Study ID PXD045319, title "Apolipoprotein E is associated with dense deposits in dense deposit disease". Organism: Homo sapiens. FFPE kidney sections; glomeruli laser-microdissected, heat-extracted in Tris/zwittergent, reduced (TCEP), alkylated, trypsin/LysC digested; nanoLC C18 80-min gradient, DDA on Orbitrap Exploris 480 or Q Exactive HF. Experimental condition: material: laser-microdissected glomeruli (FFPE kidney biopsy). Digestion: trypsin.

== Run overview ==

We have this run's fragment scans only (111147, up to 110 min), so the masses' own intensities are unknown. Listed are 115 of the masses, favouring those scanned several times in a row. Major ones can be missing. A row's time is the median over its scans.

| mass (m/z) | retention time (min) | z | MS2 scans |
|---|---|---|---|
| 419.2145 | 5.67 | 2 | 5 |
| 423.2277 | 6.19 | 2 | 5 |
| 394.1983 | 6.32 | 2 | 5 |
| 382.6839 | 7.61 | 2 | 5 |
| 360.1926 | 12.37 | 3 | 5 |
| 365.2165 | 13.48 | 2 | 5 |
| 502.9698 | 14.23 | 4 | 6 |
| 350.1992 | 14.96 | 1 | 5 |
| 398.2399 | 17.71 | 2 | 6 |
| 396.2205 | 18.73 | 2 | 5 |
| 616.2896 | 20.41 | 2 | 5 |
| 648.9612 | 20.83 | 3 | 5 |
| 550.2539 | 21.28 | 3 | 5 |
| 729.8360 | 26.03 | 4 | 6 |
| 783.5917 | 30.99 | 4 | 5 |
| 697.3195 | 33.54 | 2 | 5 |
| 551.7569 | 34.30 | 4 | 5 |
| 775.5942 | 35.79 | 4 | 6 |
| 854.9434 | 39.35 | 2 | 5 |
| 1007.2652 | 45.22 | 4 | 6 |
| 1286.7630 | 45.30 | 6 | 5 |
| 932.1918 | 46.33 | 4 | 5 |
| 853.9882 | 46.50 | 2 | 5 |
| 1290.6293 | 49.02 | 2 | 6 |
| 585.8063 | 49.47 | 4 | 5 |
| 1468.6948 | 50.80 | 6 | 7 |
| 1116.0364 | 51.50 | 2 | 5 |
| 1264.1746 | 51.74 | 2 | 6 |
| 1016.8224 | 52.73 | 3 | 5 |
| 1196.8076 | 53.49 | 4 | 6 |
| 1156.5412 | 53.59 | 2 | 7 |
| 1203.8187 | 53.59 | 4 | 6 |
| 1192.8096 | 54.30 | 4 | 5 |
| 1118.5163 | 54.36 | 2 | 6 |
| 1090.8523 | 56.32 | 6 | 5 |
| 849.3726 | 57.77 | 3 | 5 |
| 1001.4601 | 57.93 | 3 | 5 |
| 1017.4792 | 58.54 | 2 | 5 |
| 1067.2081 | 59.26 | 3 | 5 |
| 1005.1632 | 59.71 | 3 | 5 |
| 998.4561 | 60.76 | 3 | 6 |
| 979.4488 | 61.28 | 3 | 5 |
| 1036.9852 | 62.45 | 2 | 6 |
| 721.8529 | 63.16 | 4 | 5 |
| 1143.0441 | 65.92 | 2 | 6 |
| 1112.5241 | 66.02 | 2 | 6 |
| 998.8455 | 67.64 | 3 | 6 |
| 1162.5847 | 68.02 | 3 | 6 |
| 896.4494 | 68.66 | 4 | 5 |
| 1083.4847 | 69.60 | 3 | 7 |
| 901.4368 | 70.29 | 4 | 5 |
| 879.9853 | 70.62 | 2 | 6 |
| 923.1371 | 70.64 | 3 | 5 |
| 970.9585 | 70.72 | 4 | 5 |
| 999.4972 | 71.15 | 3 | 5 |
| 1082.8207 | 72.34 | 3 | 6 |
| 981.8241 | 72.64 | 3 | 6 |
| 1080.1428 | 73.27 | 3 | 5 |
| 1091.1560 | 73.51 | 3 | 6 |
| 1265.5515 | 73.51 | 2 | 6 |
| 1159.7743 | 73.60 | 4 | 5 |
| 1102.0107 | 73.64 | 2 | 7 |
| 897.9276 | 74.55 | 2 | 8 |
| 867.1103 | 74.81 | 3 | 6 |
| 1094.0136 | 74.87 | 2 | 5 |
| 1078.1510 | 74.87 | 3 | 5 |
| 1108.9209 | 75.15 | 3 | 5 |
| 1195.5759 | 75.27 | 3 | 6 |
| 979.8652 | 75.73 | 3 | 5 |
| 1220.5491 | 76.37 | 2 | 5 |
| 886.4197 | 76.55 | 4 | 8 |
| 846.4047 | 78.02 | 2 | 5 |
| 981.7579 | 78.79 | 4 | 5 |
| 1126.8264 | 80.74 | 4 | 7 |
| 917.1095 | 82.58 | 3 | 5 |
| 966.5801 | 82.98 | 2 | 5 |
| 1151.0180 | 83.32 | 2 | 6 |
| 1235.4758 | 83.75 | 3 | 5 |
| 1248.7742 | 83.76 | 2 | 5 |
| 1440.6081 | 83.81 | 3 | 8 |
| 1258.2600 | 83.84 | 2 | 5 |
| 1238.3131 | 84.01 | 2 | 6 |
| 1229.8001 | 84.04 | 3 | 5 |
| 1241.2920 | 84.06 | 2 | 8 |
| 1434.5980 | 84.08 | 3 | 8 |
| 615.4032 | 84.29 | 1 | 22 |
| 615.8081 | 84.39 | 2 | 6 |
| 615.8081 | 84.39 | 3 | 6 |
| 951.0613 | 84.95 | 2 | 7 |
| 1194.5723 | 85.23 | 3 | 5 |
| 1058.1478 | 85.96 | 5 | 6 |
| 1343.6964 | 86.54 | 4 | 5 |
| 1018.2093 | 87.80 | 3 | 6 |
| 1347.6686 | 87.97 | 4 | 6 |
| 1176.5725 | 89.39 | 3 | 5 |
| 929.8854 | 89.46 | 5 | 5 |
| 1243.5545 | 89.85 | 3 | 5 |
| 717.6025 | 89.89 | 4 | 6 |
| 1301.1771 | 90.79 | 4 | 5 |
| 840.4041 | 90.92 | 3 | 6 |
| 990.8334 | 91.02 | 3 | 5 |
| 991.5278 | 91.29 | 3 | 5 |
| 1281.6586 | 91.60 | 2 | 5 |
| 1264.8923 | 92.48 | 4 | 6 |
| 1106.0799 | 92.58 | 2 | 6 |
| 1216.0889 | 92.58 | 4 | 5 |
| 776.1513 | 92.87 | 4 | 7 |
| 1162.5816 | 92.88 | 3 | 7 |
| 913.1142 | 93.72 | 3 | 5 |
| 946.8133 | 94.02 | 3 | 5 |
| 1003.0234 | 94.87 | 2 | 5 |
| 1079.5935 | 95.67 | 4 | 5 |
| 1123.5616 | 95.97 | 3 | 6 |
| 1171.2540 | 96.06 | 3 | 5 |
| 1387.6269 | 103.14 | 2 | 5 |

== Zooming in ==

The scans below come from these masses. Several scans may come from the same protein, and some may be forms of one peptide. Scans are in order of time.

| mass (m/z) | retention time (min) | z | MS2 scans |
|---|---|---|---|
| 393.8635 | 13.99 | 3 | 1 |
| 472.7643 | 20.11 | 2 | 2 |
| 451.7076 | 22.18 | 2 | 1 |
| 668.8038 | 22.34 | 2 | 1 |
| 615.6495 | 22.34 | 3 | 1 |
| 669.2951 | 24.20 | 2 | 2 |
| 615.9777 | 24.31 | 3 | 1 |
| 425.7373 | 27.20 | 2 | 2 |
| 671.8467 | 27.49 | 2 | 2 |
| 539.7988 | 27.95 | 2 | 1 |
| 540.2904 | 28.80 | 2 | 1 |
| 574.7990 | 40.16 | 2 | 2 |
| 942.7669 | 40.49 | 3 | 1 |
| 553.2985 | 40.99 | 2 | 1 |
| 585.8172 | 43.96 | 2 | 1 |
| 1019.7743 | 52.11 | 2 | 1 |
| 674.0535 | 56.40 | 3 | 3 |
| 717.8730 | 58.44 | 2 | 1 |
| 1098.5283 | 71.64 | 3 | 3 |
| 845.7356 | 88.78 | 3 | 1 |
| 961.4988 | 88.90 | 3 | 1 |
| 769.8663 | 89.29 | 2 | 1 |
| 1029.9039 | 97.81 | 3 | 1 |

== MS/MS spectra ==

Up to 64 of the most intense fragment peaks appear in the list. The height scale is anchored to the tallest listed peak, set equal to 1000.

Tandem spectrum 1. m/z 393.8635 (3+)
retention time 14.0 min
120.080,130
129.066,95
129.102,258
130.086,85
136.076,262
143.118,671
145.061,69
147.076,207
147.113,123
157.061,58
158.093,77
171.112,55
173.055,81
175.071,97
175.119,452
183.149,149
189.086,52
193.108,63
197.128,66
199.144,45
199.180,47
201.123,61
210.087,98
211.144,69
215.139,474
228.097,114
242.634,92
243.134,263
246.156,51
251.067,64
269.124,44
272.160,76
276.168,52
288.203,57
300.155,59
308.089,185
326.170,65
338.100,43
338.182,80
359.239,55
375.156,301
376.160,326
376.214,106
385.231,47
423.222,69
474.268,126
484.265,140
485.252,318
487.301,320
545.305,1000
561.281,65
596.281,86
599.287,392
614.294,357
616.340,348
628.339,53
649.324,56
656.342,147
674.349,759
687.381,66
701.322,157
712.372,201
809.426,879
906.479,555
Fragment ions: 175.119 y1 +R, 276.168 y2 +T, 484.265 y4 +AH, 242.634 y4²⁺, 599.287 y5 +D, 712.372 y6 +I, 809.426 y7 +P, 906.479 y8 +P, 173.055 b2 +DG, 158.093 y1-NH3, 145.061 a2, 300.155 internal-IDA, 326.170 internal-PID, 423.222 internal-PPID
Peptide call: DGTPPIDAHTR (99%)

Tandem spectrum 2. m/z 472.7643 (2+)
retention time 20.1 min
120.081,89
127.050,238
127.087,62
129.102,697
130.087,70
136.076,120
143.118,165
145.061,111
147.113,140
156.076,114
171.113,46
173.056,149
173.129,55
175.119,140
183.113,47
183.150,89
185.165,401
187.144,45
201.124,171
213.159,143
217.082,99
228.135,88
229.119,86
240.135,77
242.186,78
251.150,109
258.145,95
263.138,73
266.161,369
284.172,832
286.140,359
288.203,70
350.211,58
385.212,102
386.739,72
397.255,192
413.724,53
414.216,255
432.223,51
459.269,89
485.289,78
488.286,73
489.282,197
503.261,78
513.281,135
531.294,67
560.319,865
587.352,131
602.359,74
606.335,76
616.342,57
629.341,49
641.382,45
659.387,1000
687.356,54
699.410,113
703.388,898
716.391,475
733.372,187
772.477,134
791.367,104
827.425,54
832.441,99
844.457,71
Fragment ions: 147.113 y1 +K, 284.172 y2 +H, 397.255 y3 +I, 560.319 y4 +Y, 659.387 y5 +V, 772.477 y6 +I, 386.739 y6²⁺, 173.056 b2 +GD, 286.140 b3 +I, 385.212 b4 +V, 129.102 y1-H2O, 130.087 y1-NH3, 266.161 y2-H2O, 145.061 a2, 258.145 a3, 414.216 internal-YIH, 513.281 internal-VYIH, 136.076 Y immonium
Peptide call: GDIVYIHK (99%)

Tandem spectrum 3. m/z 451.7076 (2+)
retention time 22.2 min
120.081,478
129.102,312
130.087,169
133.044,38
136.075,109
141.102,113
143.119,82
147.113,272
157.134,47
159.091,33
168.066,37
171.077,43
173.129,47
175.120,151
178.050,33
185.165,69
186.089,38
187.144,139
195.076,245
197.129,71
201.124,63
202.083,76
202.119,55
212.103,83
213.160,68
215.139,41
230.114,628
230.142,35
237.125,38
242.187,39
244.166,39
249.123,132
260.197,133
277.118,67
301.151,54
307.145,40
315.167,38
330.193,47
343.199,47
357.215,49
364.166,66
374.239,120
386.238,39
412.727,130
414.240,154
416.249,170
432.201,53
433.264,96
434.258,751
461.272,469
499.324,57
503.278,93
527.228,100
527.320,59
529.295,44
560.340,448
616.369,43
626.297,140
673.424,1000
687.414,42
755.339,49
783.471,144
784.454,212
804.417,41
Fragment ions: 147.113 y1 +K, 307.145 y2 +C[Carbamidomethyl], 364.166 y3 +G, 527.228 y4 +Y, 626.297 y5 +V, 755.339 y6 +E, 277.118 b2 +FE, 129.102 y1-H2O, 130.087 y1-NH3, 249.123 a2, 120.081 F immonium, 133.044 C(cam) immonium, 136.075 Y immonium
Peptide call: FEVYGC[Carbamidomethyl]K (99%)

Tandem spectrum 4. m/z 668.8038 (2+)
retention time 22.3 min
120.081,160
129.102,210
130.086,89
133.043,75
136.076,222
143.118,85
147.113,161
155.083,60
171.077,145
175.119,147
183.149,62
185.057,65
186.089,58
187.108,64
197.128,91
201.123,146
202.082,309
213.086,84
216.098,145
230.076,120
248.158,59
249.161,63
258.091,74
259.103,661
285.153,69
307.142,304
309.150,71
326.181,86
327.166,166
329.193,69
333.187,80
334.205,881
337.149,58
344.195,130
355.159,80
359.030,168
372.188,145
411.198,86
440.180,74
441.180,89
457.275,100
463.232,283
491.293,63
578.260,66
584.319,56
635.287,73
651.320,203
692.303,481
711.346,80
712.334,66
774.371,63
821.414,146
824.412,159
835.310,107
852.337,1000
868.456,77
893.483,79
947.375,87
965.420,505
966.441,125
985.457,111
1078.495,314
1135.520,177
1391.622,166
Fragment ions: 147.113 y1 +K, 307.142 y2 +C[Carbamidomethyl], 463.232 y4 +GV, 578.260 y5 +N[Deamidated], 635.287 y6 +G, 692.303 y7 +G, 852.337 y8 +C[Carbamidomethyl], 965.420 y9 +I, 1078.495 y10 +L, 1135.520 y11 +G, 202.082 b2 +SN, 259.103 b3 +G, 372.188 b4 +L, 129.102 y1-H2O, 130.086 y1-NH3, 835.310 y8-NH3, 185.057 b2-NH3, 355.159 b4-NH3, 344.195 a4, 230.076 internal-GGN[Deamidated], 133.043 C(cam) immonium
Peptide call: SNGLIC[Carbamidomethyl]GGN[Deamidated]GVC[Carbamidomethyl]K (99%)

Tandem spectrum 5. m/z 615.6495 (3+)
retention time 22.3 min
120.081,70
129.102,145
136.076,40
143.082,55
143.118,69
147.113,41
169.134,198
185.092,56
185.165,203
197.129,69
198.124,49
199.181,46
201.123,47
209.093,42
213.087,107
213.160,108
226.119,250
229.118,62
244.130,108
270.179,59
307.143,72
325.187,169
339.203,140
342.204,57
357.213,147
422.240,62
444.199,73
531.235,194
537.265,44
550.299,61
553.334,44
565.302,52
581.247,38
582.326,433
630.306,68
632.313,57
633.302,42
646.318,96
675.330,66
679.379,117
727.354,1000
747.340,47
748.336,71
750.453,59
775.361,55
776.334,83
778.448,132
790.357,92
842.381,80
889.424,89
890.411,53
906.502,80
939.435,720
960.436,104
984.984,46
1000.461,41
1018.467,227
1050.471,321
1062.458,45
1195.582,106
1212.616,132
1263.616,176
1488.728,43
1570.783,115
Fragment ions: 147.113 y1 +K, 307.143 y2 +C[Carbamidomethyl], 444.199 y3 +H, 531.235 y4 +S, 630.306 y5 +V, 727.354 y6 +P, 842.381 y7 +D, 939.435 y8 +P, 1263.616 y11 +PVQ, 632.313 y11²⁺, 1488.728 y13 +PQ, 244.130 b2 +DK, 357.213 b3 +L, 582.326 b5 +PQ, 679.379 b6 +P, 778.448 b7 +V, 906.502 b8 +Q, 129.102 y1-H2O, 1050.471 y9-NH3, 226.119 b2-H2O, 339.203 b3-H2O, 565.302 b5-NH3, 750.453 a7, 169.134 internal-PV-CO, 185.092 internal-PD-CO, 197.129 internal-PV, 213.087 internal-PD, 325.187 internal-QPV, 422.240 internal-PQPV, 537.265 internal-PVQPD, 550.299 internal-PQPVQ, 581.247 internal-PVSHC[Carbamidomethyl], 633.302 internal-PDPVSH
Peptide call: DKLPQPVQPDPVSHC[Carbamidomethyl]K (99%)

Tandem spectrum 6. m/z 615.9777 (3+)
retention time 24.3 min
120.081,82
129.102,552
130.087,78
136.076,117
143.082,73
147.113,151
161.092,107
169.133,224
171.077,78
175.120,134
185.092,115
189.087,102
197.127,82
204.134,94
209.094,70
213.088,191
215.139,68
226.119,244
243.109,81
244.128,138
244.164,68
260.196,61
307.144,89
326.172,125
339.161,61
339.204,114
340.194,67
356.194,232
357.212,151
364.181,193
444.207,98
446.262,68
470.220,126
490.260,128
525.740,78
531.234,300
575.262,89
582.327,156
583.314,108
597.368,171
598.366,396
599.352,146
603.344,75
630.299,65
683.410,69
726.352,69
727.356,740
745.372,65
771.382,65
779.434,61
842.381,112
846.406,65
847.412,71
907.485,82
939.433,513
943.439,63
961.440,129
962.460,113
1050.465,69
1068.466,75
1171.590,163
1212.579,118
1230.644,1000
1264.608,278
Against scan 5, this peptide measures about 0.98 Da heavier. The peaks in common include that scan's y1, y2, y3, y4, y5, y6, y7 and y8. Shifted by that mass: scan 5's b8 to 907.485, y11 to 1264.608.
Fragment ions: 147.113 y1 +K, 307.144 y2 +C[Carbamidomethyl], 444.207 y3 +H, 531.234 y4 +S, 630.299 y5 +V, 727.356 y6 +P, 364.181 y6²⁺, 842.381 y7 +D, 939.433 y8 +P, 470.220 y8²⁺, 1068.466 y9 +Q[Deamidated], 1264.608 y11 +PV, 745.372 y13²⁺ +PQ, 244.128 b2 +DK, 357.212 b3 +L, 582.327 b5 +PQ, 340.194 b6²⁺ +P, 907.485 b8 +VQ[Deamidated], 129.102 y1-H2O, 130.087 y1-NH3, 1050.465 y9-H2O, 525.740 y9-H2O²⁺, 575.262 y10-H2O²⁺, 226.119 b2-H2O, 339.204 b3-H2O, 169.133 internal-PV-CO, 185.092 internal-PD-CO, 197.127 internal-PV, 213.088 internal-PD, 326.172 internal-PVQ[Deamidated]
Peptide call: DKLPQPVQ[Deamidated]PDPVSHC[Carbamidomethyl]K (95%)

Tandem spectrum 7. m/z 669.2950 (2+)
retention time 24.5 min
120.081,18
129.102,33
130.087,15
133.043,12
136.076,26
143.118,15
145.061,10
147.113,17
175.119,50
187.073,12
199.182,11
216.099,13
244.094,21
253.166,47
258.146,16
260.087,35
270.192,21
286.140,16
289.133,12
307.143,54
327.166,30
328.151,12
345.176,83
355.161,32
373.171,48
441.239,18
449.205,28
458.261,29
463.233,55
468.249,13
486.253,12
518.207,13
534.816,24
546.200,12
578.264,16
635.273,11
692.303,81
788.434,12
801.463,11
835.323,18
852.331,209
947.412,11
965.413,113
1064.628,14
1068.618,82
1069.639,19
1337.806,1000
Compared with scan 4, this peptide measures about 0.98 Da heavier. Recurring here: scan 4's y1, y2, y4, y5, y6, y7, y8 and y9. Shifted by that mass: scan 4's b3 to 260.087, b4 to 373.171.
Fragment ions: 147.113 y1 +K, 307.143 y2 +C[Carbamidomethyl], 463.233 y4 +GV, 578.264 y5 +N[Deamidated], 635.273 y6 +G, 692.303 y7 +G, 852.331 y8 +C[Carbamidomethyl], 965.413 y9 +I, 260.087 b3 +SN[Deamidated]G, 373.171 b4 +L, 486.253 b5 +I, 129.102 y1-H2O, 130.087 y1-NH3, 289.133 y2-H2O, 355.161 b4-H2O, 468.249 b5-H2O, 345.176 a4, 458.261 a5, 286.140 internal-N[Deamidated]GL, 133.043 C(cam) immonium
Peptide call: SN[Deamidated]GLIC[Carbamidomethyl]GGN[Deamidated]GVC[Carbamidomethyl]K (95%)

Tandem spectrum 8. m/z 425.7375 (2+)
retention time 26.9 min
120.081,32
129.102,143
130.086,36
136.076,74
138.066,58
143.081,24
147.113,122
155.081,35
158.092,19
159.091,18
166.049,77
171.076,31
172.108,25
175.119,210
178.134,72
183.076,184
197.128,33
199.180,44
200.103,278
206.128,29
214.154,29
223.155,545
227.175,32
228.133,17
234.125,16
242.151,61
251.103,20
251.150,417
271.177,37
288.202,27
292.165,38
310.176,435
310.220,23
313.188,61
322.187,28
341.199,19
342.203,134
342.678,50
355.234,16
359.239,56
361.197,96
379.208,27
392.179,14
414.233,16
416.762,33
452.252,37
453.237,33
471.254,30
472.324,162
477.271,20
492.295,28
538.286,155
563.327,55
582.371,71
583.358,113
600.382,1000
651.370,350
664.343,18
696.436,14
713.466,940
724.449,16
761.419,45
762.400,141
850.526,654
Fragment ions: 147.113 y1 +K, 310.176 y2 +Y, 538.286 y4 +LD, 651.370 y5 +L, 200.103 b2 +AQ, 313.188 b3 +L, 129.102 y1-H2O, 130.086 y1-NH3, 292.165 y2-H2O, 761.419 y6-H2O, 762.400 y6-NH3, 183.076 b2-NH3, 172.108 a2, 342.203 internal-LLD, 355.234 internal-QLL, 392.179 internal-LDY, 136.076 Y immonium
Peptide call: AQLLDYK (98%)

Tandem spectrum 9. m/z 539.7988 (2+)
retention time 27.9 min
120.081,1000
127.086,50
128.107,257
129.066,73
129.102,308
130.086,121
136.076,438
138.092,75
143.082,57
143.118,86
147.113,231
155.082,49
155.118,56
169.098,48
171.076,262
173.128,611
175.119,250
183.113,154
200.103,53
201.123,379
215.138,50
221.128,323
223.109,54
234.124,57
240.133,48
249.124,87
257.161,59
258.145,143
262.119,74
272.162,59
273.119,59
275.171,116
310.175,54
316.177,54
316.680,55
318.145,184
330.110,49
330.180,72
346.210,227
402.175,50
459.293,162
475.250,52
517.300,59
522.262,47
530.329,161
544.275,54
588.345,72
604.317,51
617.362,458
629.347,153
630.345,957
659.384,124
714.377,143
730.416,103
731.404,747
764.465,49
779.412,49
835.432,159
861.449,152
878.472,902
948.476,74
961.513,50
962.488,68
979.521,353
Fragment ions: 147.113 y1 +K, 275.171 y2 +Q, 346.210 y3 +A, 459.293 y4 +L, 530.329 y5 +A, 617.362 y6 +S, 731.404 y7 +N, 878.472 y8 +F, 979.521 y9 +T, 201.123 b2 +VT, 129.102 y1-H2O, 130.086 y1-NH3, 257.161 y2-H2O, 258.145 y2-NH3, 714.377 y7-NH3, 861.449 y8-NH3, 961.513 y9-H2O, 962.488 y9-NH3, 183.113 b2-H2O, 330.180 b3-H2O, 173.128 a2, 200.103 internal-AQ, 221.128 internal-TF-CO, 234.124 internal-FN-CO, 249.124 internal-TF, 262.119 internal-FN, 272.162 internal-SAL, 273.119 internal-NSA, 120.081 F immonium
Peptide call: VTFNSALAQK (99%)

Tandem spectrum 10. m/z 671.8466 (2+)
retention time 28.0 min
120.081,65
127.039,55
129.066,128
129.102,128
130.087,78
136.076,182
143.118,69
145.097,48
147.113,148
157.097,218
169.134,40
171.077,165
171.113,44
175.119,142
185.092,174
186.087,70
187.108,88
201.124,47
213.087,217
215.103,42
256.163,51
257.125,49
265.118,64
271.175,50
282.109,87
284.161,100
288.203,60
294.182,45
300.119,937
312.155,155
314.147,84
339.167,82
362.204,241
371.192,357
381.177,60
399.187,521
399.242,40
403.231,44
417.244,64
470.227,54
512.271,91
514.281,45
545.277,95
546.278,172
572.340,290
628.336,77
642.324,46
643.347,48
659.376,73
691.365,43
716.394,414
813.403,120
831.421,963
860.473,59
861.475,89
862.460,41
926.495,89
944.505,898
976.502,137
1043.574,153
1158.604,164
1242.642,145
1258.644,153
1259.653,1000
Fragment ions: 147.113 y1 +K, 362.204 y3 +SQ, 572.340 y5 +PI, 659.376 y6 +S, 716.394 y7 +G, 831.421 y8 +N[Deamidated], 944.505 y9 +I, 1043.574 y10 +V, 1158.604 y11 +D, 628.336 y12²⁺ +P, 185.092 b2 +SP, 300.119 b3 +D, 399.187 b4 +V, 512.271 b5 +I, 129.102 y1-H2O, 130.087 y1-NH3, 813.403 y8-H2O, 926.495 y9-H2O, 282.109 b3-H2O, 381.177 b4-H2O, 157.097 a2, 371.192 a4, 187.108 internal-DV-CO, 201.124 internal-IS, 213.087 internal-PD, 215.103 internal-DV, 312.155 internal-PDV
Peptide call: SPDVIN[Deamidated]GSPISQK (99%)

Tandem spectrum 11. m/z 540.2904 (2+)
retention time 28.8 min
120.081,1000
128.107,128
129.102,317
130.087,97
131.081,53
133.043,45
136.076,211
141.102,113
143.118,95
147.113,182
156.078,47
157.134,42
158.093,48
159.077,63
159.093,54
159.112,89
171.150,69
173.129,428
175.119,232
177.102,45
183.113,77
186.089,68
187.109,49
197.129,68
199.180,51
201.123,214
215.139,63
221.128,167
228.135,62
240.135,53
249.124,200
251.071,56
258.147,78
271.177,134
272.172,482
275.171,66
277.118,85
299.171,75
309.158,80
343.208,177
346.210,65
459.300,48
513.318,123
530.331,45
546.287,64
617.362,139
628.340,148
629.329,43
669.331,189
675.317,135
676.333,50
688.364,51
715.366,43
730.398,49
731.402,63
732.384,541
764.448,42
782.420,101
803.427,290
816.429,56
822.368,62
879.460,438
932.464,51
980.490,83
Compared with scan 9, the neutral mass is about 0.98 Da heavier. Shared peaks include that scan's b2, y1, y2, y3, y4, y5 and y6. Moved by the same mass: that scan's y7 to 732.384, y8 to 879.460, y9 to 980.490.
Fragment ions: 147.113 y1 +K, 275.171 y2 +Q, 346.210 y3 +A, 459.300 y4 +L, 530.331 y5 +A, 617.362 y6 +S, 732.384 y7 +N[Deamidated], 879.460 y8 +F, 980.490 y9 +T, 201.123 b2 +VT, 129.102 y1-H2O, 130.087 y1-NH3, 258.147 y2-NH3, 715.366 y7-NH3, 183.113 b2-H2O, 173.129 a2, 131.081 internal-SA-CO, 159.077 internal-SA, 221.128 internal-TF-CO, 249.124 internal-TF, 120.081 F immonium
Peptide call: VTFN[Deamidated]SALAQK (98%)

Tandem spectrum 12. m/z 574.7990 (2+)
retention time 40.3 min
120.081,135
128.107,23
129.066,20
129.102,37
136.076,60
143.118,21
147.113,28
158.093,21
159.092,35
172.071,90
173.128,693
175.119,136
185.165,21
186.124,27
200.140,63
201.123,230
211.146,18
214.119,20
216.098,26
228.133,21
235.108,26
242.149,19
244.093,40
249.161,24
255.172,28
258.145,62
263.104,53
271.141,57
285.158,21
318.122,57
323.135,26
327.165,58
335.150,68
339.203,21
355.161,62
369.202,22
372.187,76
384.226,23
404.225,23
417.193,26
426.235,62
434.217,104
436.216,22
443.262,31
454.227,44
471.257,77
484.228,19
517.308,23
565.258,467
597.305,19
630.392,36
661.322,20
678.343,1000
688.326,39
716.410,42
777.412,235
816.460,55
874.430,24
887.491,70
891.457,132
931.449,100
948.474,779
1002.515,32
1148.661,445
Fragment ions: 175.119 y1 +R, 335.150 y2 +C[Carbamidomethyl], 434.217 y3 +V, 565.258 y4 +M, 678.343 y5 +I, 777.412 y6 +V, 891.457 y7 +N, 948.474 y8 +G, 201.123 b2 +SL, 258.145 b3 +G, 372.187 b4 +N, 471.257 b5 +V, 158.093 y1-NH3, 318.122 y2-NH3, 417.193 y3-NH3, 661.322 y5-NH3, 874.430 y7-NH3, 931.449 y8-NH3, 355.161 b4-NH3, 454.227 b5-NH3, 173.128 a2, 443.262 a5, 172.071 internal-GN, 186.124 internal-NV-CO, 214.119 internal-NV, 271.141 internal-GNV, 285.158 internal-LGN, 384.226 internal-LGNV
Peptide call: SLGNVIMVC[Carbamidomethyl]R (99%)

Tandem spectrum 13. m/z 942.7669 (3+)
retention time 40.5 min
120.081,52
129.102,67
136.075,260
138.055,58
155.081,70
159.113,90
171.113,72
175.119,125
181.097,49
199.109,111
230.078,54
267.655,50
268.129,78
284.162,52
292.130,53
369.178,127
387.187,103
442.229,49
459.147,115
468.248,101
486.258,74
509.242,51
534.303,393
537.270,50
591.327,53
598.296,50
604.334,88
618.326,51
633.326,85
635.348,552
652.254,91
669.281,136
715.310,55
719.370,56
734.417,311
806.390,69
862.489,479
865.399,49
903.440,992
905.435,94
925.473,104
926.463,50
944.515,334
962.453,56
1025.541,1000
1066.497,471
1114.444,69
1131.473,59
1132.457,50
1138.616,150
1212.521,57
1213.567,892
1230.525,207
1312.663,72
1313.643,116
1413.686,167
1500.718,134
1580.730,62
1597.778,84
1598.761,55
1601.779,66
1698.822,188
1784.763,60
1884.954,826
Fragment ions: 175.119 y1 +R, 534.303 y4 +PVY, 267.655 y4²⁺, 635.348 y5 +T, 734.417 y6 +V, 862.489 y7 +Q, 1025.541 y8 +Y, 1138.616 y9 +I, 509.242 b5, 669.281 b6 +C[Carbamidomethyl], 1131.473 b10, 1230.525 b11 +V, 618.326 y5-NH3, 652.254 b6-NH3, 1114.444 b10-NH3, 1212.521 b11-H2O, 459.147 internal-NN[Deamidated]ND, 136.075 Y immonium
Peptide call: QATAHC[Carbamidomethyl]PN[Deamidated]SYVNN[Deamidated]NDIYQVTPVYR (30%) / QATAHC[Carbamidomethyl]PN[Deamidated]SYVNNN[Deamidated]DIYQVTPVYR (30%) / QATAHC[Carbamidomethyl]PN[Deamidated]SYVN[Deamidated]NNDIYQVTPVYR (20%) / QATAHC[Carbamidomethyl]PN[Deamidated]SYVNNNDIYQVTPVYR picked at isotope +1 (5%)

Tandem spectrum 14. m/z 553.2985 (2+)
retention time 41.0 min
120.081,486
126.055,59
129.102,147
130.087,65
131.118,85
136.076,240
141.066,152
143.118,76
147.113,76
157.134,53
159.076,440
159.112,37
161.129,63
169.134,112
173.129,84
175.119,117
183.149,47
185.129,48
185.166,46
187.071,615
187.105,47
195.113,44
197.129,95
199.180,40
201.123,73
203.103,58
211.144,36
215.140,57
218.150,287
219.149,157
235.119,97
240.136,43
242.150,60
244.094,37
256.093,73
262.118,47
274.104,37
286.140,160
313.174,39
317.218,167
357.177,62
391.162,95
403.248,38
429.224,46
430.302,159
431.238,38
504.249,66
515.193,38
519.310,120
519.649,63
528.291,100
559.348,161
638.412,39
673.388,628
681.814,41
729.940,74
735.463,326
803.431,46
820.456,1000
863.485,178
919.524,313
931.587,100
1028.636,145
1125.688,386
Fragment ions: no assignments
Peptide call: unidentified

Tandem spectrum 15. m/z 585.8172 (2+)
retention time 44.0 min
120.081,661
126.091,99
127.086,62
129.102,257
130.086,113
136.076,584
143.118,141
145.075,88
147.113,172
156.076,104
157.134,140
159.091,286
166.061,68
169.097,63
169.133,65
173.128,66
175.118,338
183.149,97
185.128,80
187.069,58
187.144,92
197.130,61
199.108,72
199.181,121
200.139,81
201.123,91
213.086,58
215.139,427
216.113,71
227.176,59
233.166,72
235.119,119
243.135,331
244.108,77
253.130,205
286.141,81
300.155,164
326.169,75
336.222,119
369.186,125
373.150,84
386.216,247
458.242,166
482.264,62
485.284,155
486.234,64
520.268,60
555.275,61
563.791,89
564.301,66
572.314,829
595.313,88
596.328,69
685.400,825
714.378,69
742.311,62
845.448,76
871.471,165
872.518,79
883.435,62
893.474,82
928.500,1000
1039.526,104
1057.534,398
Fragment ions: 175.118 y1 +R, 386.216 y3 +PN, 485.284 y4 +V, 572.314 y5 +S, 685.400 y6 +L, 871.471 y7 +W, 928.500 y8 +G, 1057.534 y9 +E, 243.135 b2 +IE, 300.155 b3 +G, 486.234 b4 +W, 369.186 y3-NH3, 1039.526 y9-H2O, 520.268 y9-H2O²⁺, 215.139 a2, 458.242 a4, 169.133 internal-VP-CO, 173.128 internal-LS-CO, 187.069 internal-EG, 197.130 internal-VP, 201.123 internal-LS, 216.113 internal-GW-CO, 244.108 internal-GW, 373.150 internal-EGW, 159.091 W immonium
Peptide call: IEGWLSVPNR (99%)

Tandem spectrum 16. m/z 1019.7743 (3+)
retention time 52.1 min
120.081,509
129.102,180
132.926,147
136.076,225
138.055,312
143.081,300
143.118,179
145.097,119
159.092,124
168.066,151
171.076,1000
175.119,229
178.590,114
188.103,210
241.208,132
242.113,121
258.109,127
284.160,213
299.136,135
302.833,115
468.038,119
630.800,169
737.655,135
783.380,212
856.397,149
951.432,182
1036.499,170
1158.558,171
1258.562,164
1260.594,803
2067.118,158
Fragment ions: no assignments
Peptide call: none found

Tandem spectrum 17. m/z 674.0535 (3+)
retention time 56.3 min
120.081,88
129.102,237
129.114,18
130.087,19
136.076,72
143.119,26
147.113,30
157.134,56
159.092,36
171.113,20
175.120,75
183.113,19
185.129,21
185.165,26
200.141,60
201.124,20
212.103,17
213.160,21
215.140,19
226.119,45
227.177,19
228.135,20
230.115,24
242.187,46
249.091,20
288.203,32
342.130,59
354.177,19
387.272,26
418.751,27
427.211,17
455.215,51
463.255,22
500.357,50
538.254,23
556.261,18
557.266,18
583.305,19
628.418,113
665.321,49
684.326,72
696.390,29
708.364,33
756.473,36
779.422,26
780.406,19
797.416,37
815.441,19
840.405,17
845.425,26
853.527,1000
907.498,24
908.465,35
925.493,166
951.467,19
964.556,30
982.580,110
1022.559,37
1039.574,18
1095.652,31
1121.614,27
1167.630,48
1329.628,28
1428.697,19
Fragment ions: 175.120 y1 +R, 288.203 y2 +L, 387.272 y3 +V, 500.357 y4 +L, 628.418 y5 +Q, 756.473 y6 +Q, 853.527 y7 +P, 982.580 y8 +Q[Deamidated], 1095.652 y9 +I, 242.187 b2 +LK, 583.305 b5 +PED, 696.390 b6 +I, 925.493 b8 +TQ, 463.255 b8²⁺, 1167.630 b10 +IQ[Deamidated], 418.751 y7-NH3²⁺, 779.422 b7-H2O, 780.406 b7-NH3, 907.498 b8-H2O, 908.465 b8-NH3, 185.165 internal-LV-CO, 212.103 internal-TQ-H2O, 213.160 internal-LV, 215.140 internal-IT, 226.119 internal-PQ, 230.115 internal-TQ, 342.130 internal-PED, 354.177 internal-PQQ, 455.215 internal-PEDI, 556.261 internal-PEDIT, 684.326 internal-PEDITQ, 129.114 R immonium
Peptide call: LKPEDITQIQ[Deamidated]PQQLVLR (95%)

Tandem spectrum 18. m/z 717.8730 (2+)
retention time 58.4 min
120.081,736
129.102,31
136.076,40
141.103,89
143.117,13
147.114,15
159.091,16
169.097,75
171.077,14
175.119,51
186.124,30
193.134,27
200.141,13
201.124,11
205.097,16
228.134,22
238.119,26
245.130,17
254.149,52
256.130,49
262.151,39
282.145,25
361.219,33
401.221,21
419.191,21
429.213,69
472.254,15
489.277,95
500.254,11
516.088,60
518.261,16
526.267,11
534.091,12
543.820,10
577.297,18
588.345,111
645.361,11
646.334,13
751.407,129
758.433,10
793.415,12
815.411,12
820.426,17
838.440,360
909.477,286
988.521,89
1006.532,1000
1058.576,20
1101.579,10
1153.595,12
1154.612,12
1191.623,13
Fragment ions: 175.119 y1 +R, 262.151 y2 +S, 361.219 y3 +V, 489.277 y4 +Q, 588.345 y5 +V, 751.407 y6 +Y, 838.440 y7 +S, 909.477 y8 +A, 1006.532 y9 +P, 1153.595 y10 +F, 577.297 y10²⁺, 282.145 b3 +[Gln->pyro-Glu]-QGI, 429.213 b4 +F, 526.267 b5 +P, 472.254 y4-NH3, 820.426 y7-H2O, 988.521 y9-H2O, 254.149 a3, 141.103 internal-PA-CO, 169.097 internal-PA, 200.141 internal-VQ-CO, 228.134 internal-VQ, 238.119 internal-PAS-H2O, 245.130 internal-FP, 256.130 internal-PAS, 419.191 internal-PASY, 518.261 internal-PASYV, 120.081 F immonium, 136.076 Y immonium
Peptide call: [Gln->pyro-Glu]-QGIFPASYVQVSR (99%)

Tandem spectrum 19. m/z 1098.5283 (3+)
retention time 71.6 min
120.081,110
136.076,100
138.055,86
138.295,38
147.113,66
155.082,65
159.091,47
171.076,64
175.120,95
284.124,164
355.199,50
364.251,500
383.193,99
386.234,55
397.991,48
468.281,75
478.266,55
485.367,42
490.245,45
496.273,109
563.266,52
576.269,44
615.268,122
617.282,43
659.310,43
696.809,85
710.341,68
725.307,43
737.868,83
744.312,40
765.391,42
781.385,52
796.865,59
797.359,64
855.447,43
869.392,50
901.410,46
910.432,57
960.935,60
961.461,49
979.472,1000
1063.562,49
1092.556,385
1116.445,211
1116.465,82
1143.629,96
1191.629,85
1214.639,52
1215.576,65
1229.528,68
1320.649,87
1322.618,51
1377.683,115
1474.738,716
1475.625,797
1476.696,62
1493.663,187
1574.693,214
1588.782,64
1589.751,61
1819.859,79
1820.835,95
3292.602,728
Fragment ions: 147.113 y1 +K, 563.266 y5, 710.341 y6 +F, 781.385 y7 +A, 979.472 y9 +PT, 490.245 y9²⁺, 1092.556 y10 +L, 1191.629 y11 +V, 1320.649 y12 +E, 1377.683 y13 +G, 1474.738 y14 +P, 737.868 y14²⁺, 1588.782 y15 +N, 1116.445 b10, 1229.528 b11 +I, 615.268 b11²⁺, 696.809 b12²⁺ +Y, 1493.663 b13 +T, 796.865 b14²⁺ +V, 1819.859 b16 +LN, 910.432 b16²⁺, 961.461 y9-H2O, 1589.751 y29-H2O²⁺, 1475.625 b13-H2O, 1574.693 b14-H2O, 901.410 b16-H2O²⁺, 155.082 internal-PG, 284.124 internal-PGE, 383.193 internal-PGEV, 496.273 internal-PGEVL, 120.081 F immonium, 136.076 Y immonium, 797.359 b14²⁺+i
Peptide call: PSSSVM[Oxidation]NMHEIYTVLNPGEVLPTAFEASEK (60%) / PSSSVMNM[Oxidation]HEIYTVLNPGEVLPTAFEASEK (30%) / P[Oxidation]SSSVMNMHEIYTVLNPGEVLPTAFEASEK (10%)
The fragments leave the site open.

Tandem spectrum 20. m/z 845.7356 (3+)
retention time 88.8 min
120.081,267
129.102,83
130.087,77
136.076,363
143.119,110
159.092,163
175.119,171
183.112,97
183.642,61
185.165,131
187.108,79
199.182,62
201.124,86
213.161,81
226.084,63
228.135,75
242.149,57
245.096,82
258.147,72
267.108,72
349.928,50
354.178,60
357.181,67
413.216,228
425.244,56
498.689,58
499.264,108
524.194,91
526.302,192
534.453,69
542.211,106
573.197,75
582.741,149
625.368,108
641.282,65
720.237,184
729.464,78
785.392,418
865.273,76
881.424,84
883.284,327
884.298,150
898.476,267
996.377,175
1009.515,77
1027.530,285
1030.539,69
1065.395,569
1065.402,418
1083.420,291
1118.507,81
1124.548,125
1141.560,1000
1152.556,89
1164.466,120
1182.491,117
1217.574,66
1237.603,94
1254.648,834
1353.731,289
Fragment ions: 413.216 y3 +HEK, 526.302 y4 +L, 625.368 y5 +V, 785.392 y6 +C[Carbamidomethyl], 898.476 y7 +L, 1027.530 y8 +Q[Deamidated], 1141.560 y9 +N, 1254.648 y10 +L, 1353.731 y11 +V, 1030.539 y17²⁺, 245.096 b2 +M[Oxidation]P, 720.237 b6, 883.284 b7 +Y, 996.377 b8 +L, 1083.420 b9 +S, 1182.491 b10 +V, 129.102 y1-H2O, 130.087 y1-NH3, 258.147 y2-H2O, 1009.515 y8-H2O, 1124.548 y9-NH3, 1237.603 y10-NH3, 865.273 b7-H2O, 1065.402 b9-H2O, 1164.466 b10-H2O, 183.112 internal-LS-H2O, 185.165 internal-VL-CO, 187.108 internal-SV, 201.124 internal-LS, 213.161 internal-VL, 228.135 internal-LN, 267.108 internal-HE, 357.181 internal-LNQ[Deamidated], 573.197 internal-PC[Carbamidomethyl]AED, 136.076 Y immonium
Peptide call: M[Oxidation]PC[Carbamidomethyl]AEDYLSVVLNQ[Deamidated]LC[Carbamidomethyl]VLHEK (85%) / MP[Oxidation]C[Carbamidomethyl]AEDYLSVVLNQ[Deamidated]LC[Carbamidomethyl]VLHEK (10%)
The fragments leave the site open.

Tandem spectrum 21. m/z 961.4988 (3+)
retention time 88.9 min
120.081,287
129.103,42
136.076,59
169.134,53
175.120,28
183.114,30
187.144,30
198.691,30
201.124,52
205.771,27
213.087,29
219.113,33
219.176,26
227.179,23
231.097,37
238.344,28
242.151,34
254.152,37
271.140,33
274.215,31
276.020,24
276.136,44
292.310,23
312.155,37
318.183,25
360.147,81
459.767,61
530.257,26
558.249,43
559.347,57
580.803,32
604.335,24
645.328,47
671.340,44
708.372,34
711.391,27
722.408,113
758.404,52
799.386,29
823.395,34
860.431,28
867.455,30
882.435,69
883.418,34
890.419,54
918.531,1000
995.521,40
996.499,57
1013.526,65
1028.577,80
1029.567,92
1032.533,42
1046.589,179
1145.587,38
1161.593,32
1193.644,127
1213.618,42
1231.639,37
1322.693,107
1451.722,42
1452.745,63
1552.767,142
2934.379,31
Fragment ions: 559.347 y4, 722.408 y5 +Y, 918.531 y7 +PV, 459.767 y7²⁺, 1046.589 y8 +Q, 1193.644 y9 +F, 1322.693 y10 +E, 1451.722 y11 +E, 1552.767 y12 +T, 201.124 b2 +LS, 558.249 b5 +ENN, 671.340 b6 +I, 799.386 b7 +Q, 1013.526 b9 +TI, 1231.639 b11 +FA, 129.103 y1-H2O, 1028.577 y8-H2O, 1029.567 y8-NH3, 183.114 b2-H2O, 312.155 b3-H2O, 882.435 b8-H2O, 883.418 b8-NH3, 995.521 b9-H2O, 996.499 b9-NH3, 1213.618 b11-H2O, 530.257 a5, 213.087 internal-TE-H2O, 219.113 internal-FA, 231.097 internal-TE, 242.151 internal-IQ, 276.136 internal-FQ, 318.183 internal-FAV, 120.081 F immonium, 136.076 Y immonium
Peptide call: LSENNIQTIFAVTEEFQPVYK[Acetyl]ELK (90%)

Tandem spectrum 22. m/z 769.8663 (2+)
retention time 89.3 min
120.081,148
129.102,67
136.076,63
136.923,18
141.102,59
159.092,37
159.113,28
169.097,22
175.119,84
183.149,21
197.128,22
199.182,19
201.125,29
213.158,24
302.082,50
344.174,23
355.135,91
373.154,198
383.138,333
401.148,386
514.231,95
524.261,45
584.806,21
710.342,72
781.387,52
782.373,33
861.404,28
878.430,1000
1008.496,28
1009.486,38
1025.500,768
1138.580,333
Fragment ions: 175.119 y1 +R, 524.261 y3 +YW, 710.342 y4 +W, 781.387 y5 +A, 878.430 y6 +P, 1025.500 y7 +F, 1138.580 y8 +I, 302.082 b3 +C[Pyro-carbamidomethyl]AS, 401.148 b4 +V, 514.231 b5 +I, 344.174 y2-NH3, 861.404 y6-NH3, 383.138 b4-H2O, 373.154 a4, 141.102 internal-PA-CO, 169.097 internal-PA, 213.158 internal-VI, 120.081 F immonium, 136.076 Y immonium, 159.092 W immonium
Peptide call: C[Pyro-carbamidomethyl]ASVIFPAWYWR (70%)

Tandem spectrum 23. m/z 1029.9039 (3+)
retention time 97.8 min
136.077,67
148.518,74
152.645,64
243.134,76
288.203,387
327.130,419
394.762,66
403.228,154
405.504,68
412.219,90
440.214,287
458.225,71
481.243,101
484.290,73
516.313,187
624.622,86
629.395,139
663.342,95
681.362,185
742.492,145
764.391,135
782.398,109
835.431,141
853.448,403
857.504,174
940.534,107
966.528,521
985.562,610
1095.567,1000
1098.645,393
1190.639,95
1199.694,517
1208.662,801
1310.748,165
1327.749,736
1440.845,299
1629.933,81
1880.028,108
Fragment ions: 288.203 y2 +LR, 403.228 y3 +D, 516.313 y4 +L, 629.395 y5 +I, 742.492 y6 +L, 857.504 y7 +D, 985.562 y8 +Q, 1098.645 y9 +I, 1199.694 y10 +T, 1327.749 y11 +Q, 1440.845 y12 +L, 1880.028 y16, 940.534 y16²⁺, 481.243 b4, 681.362 b6 +SL, 782.398 b7 +T, 853.448 b8 +A, 966.528 b9 +L, 1095.567 b10 +E, 1208.662 b11 +I, 484.290 y8-H2O²⁺, 1310.748 y11-NH3, 663.342 b6-H2O, 764.391 b7-H2O, 835.431 b8-H2O, 1190.639 b11-H2O, 243.134 internal-LE, 327.130 internal-PND, 440.214 internal-IPND, 458.225 internal-TIQD
Peptide call: LTHESLTALEIPNDLLQTIQDLILDLR (99%)

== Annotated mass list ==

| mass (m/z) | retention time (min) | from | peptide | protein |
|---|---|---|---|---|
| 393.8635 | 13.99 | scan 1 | DGTPPIDAHTR | TGFBI |
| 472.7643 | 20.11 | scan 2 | GDIVYIHK | SORBS3 |
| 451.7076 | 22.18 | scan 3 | FEVYGC[Carbamidomethyl]K | NRP1 |
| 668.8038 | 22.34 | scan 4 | SNGLIC[Carbamidomethyl]GGN[Deamidated]GVC[Carbamidomethyl]K | ITGB1 |
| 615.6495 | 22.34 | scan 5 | DKLPQPVQPDPVSHC[Carbamidomethyl]K | ITGB1 |
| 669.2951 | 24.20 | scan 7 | SN[Deamidated]GLIC[Carbamidomethyl]GGN[Deamidated]GVC[Carbamidomethyl]K | ITGB1 |
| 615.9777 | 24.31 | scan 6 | DKLPQPVQ[Deamidated]PDPVSHC[Carbamidomethyl]K | ITGB1 |
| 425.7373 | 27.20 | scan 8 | AQLLDYK | ENPEP |
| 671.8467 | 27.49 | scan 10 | SPDVIN[Deamidated]GSPISQK | CFH |
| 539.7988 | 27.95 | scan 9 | VTFNSALAQK | ITM2B |
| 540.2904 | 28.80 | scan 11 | VTFN[Deamidated]SALAQK | ITM2B |
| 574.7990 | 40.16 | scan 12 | SLGNVIMVC[Carbamidomethyl]R | CFH |
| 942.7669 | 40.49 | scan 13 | QATAHC[Carbamidomethyl]PN[Deamidated]SYVNN[Deamidated]NDIYQVTPVYR (modification uncertain) | TINAGL1 |
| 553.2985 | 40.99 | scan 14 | unlabelled | - |
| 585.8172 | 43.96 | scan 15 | IEGWLSVPNR | ROCK1 |
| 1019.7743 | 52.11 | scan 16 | unlabelled | - |
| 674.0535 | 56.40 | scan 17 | LKPEDITQIQ[Deamidated]PQQLVLR | ITGB1 |
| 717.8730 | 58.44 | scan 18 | [Gln->pyro-Glu]-QGIFPASYVQVSR | SORBS3 |
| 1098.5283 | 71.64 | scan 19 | PSSSVM[Oxidation]NMHEIYTVLNPGEVLPTAFEASEK (site uncertain) | TINAGL1 |
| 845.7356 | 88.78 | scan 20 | M[Oxidation]PC[Carbamidomethyl]AEDYLSVVLNQ[Deamidated]LC[Carbamidomethyl]VLHEK (site uncertain) | ALB |
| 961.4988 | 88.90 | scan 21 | LSENNIQTIFAVTEEFQPVYK[Acetyl]ELK | ITGB1 |
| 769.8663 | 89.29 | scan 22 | C[Pyro-carbamidomethyl]ASVIFPAWYWR (uncertain) | MRGPRF, if the peptide is right |
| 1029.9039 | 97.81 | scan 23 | LTHESLTALEIPNDLLQTIQDLILDLR | EXOC2 |

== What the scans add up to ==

- Scans 2 and 18: 2 peptides of Vinexin (SORBS3, O60504). These scans cover residues 404-411 and 502-514 of its 671 residues.
- Scans 4, 5, 6, 7, 17 and 21: 4 peptides of Integrin beta-1 (ITGB1, P05556). These scans cover residues 106-122, 326-349, 563-575 and 677-692 of its 798 residues.
- Scans 10 and 12: 2 peptides of Complement factor H (CFH, P08603). These scans cover residues 58-67 and 212-224 of its 1231 residues.
- Scans 13 and 19: 2 peptides of Tubulointerstitial nephritis antigen-like (TINAGL1, Q9GZM7). These scans cover residues 183-212 and 322-345 of its 467 residues.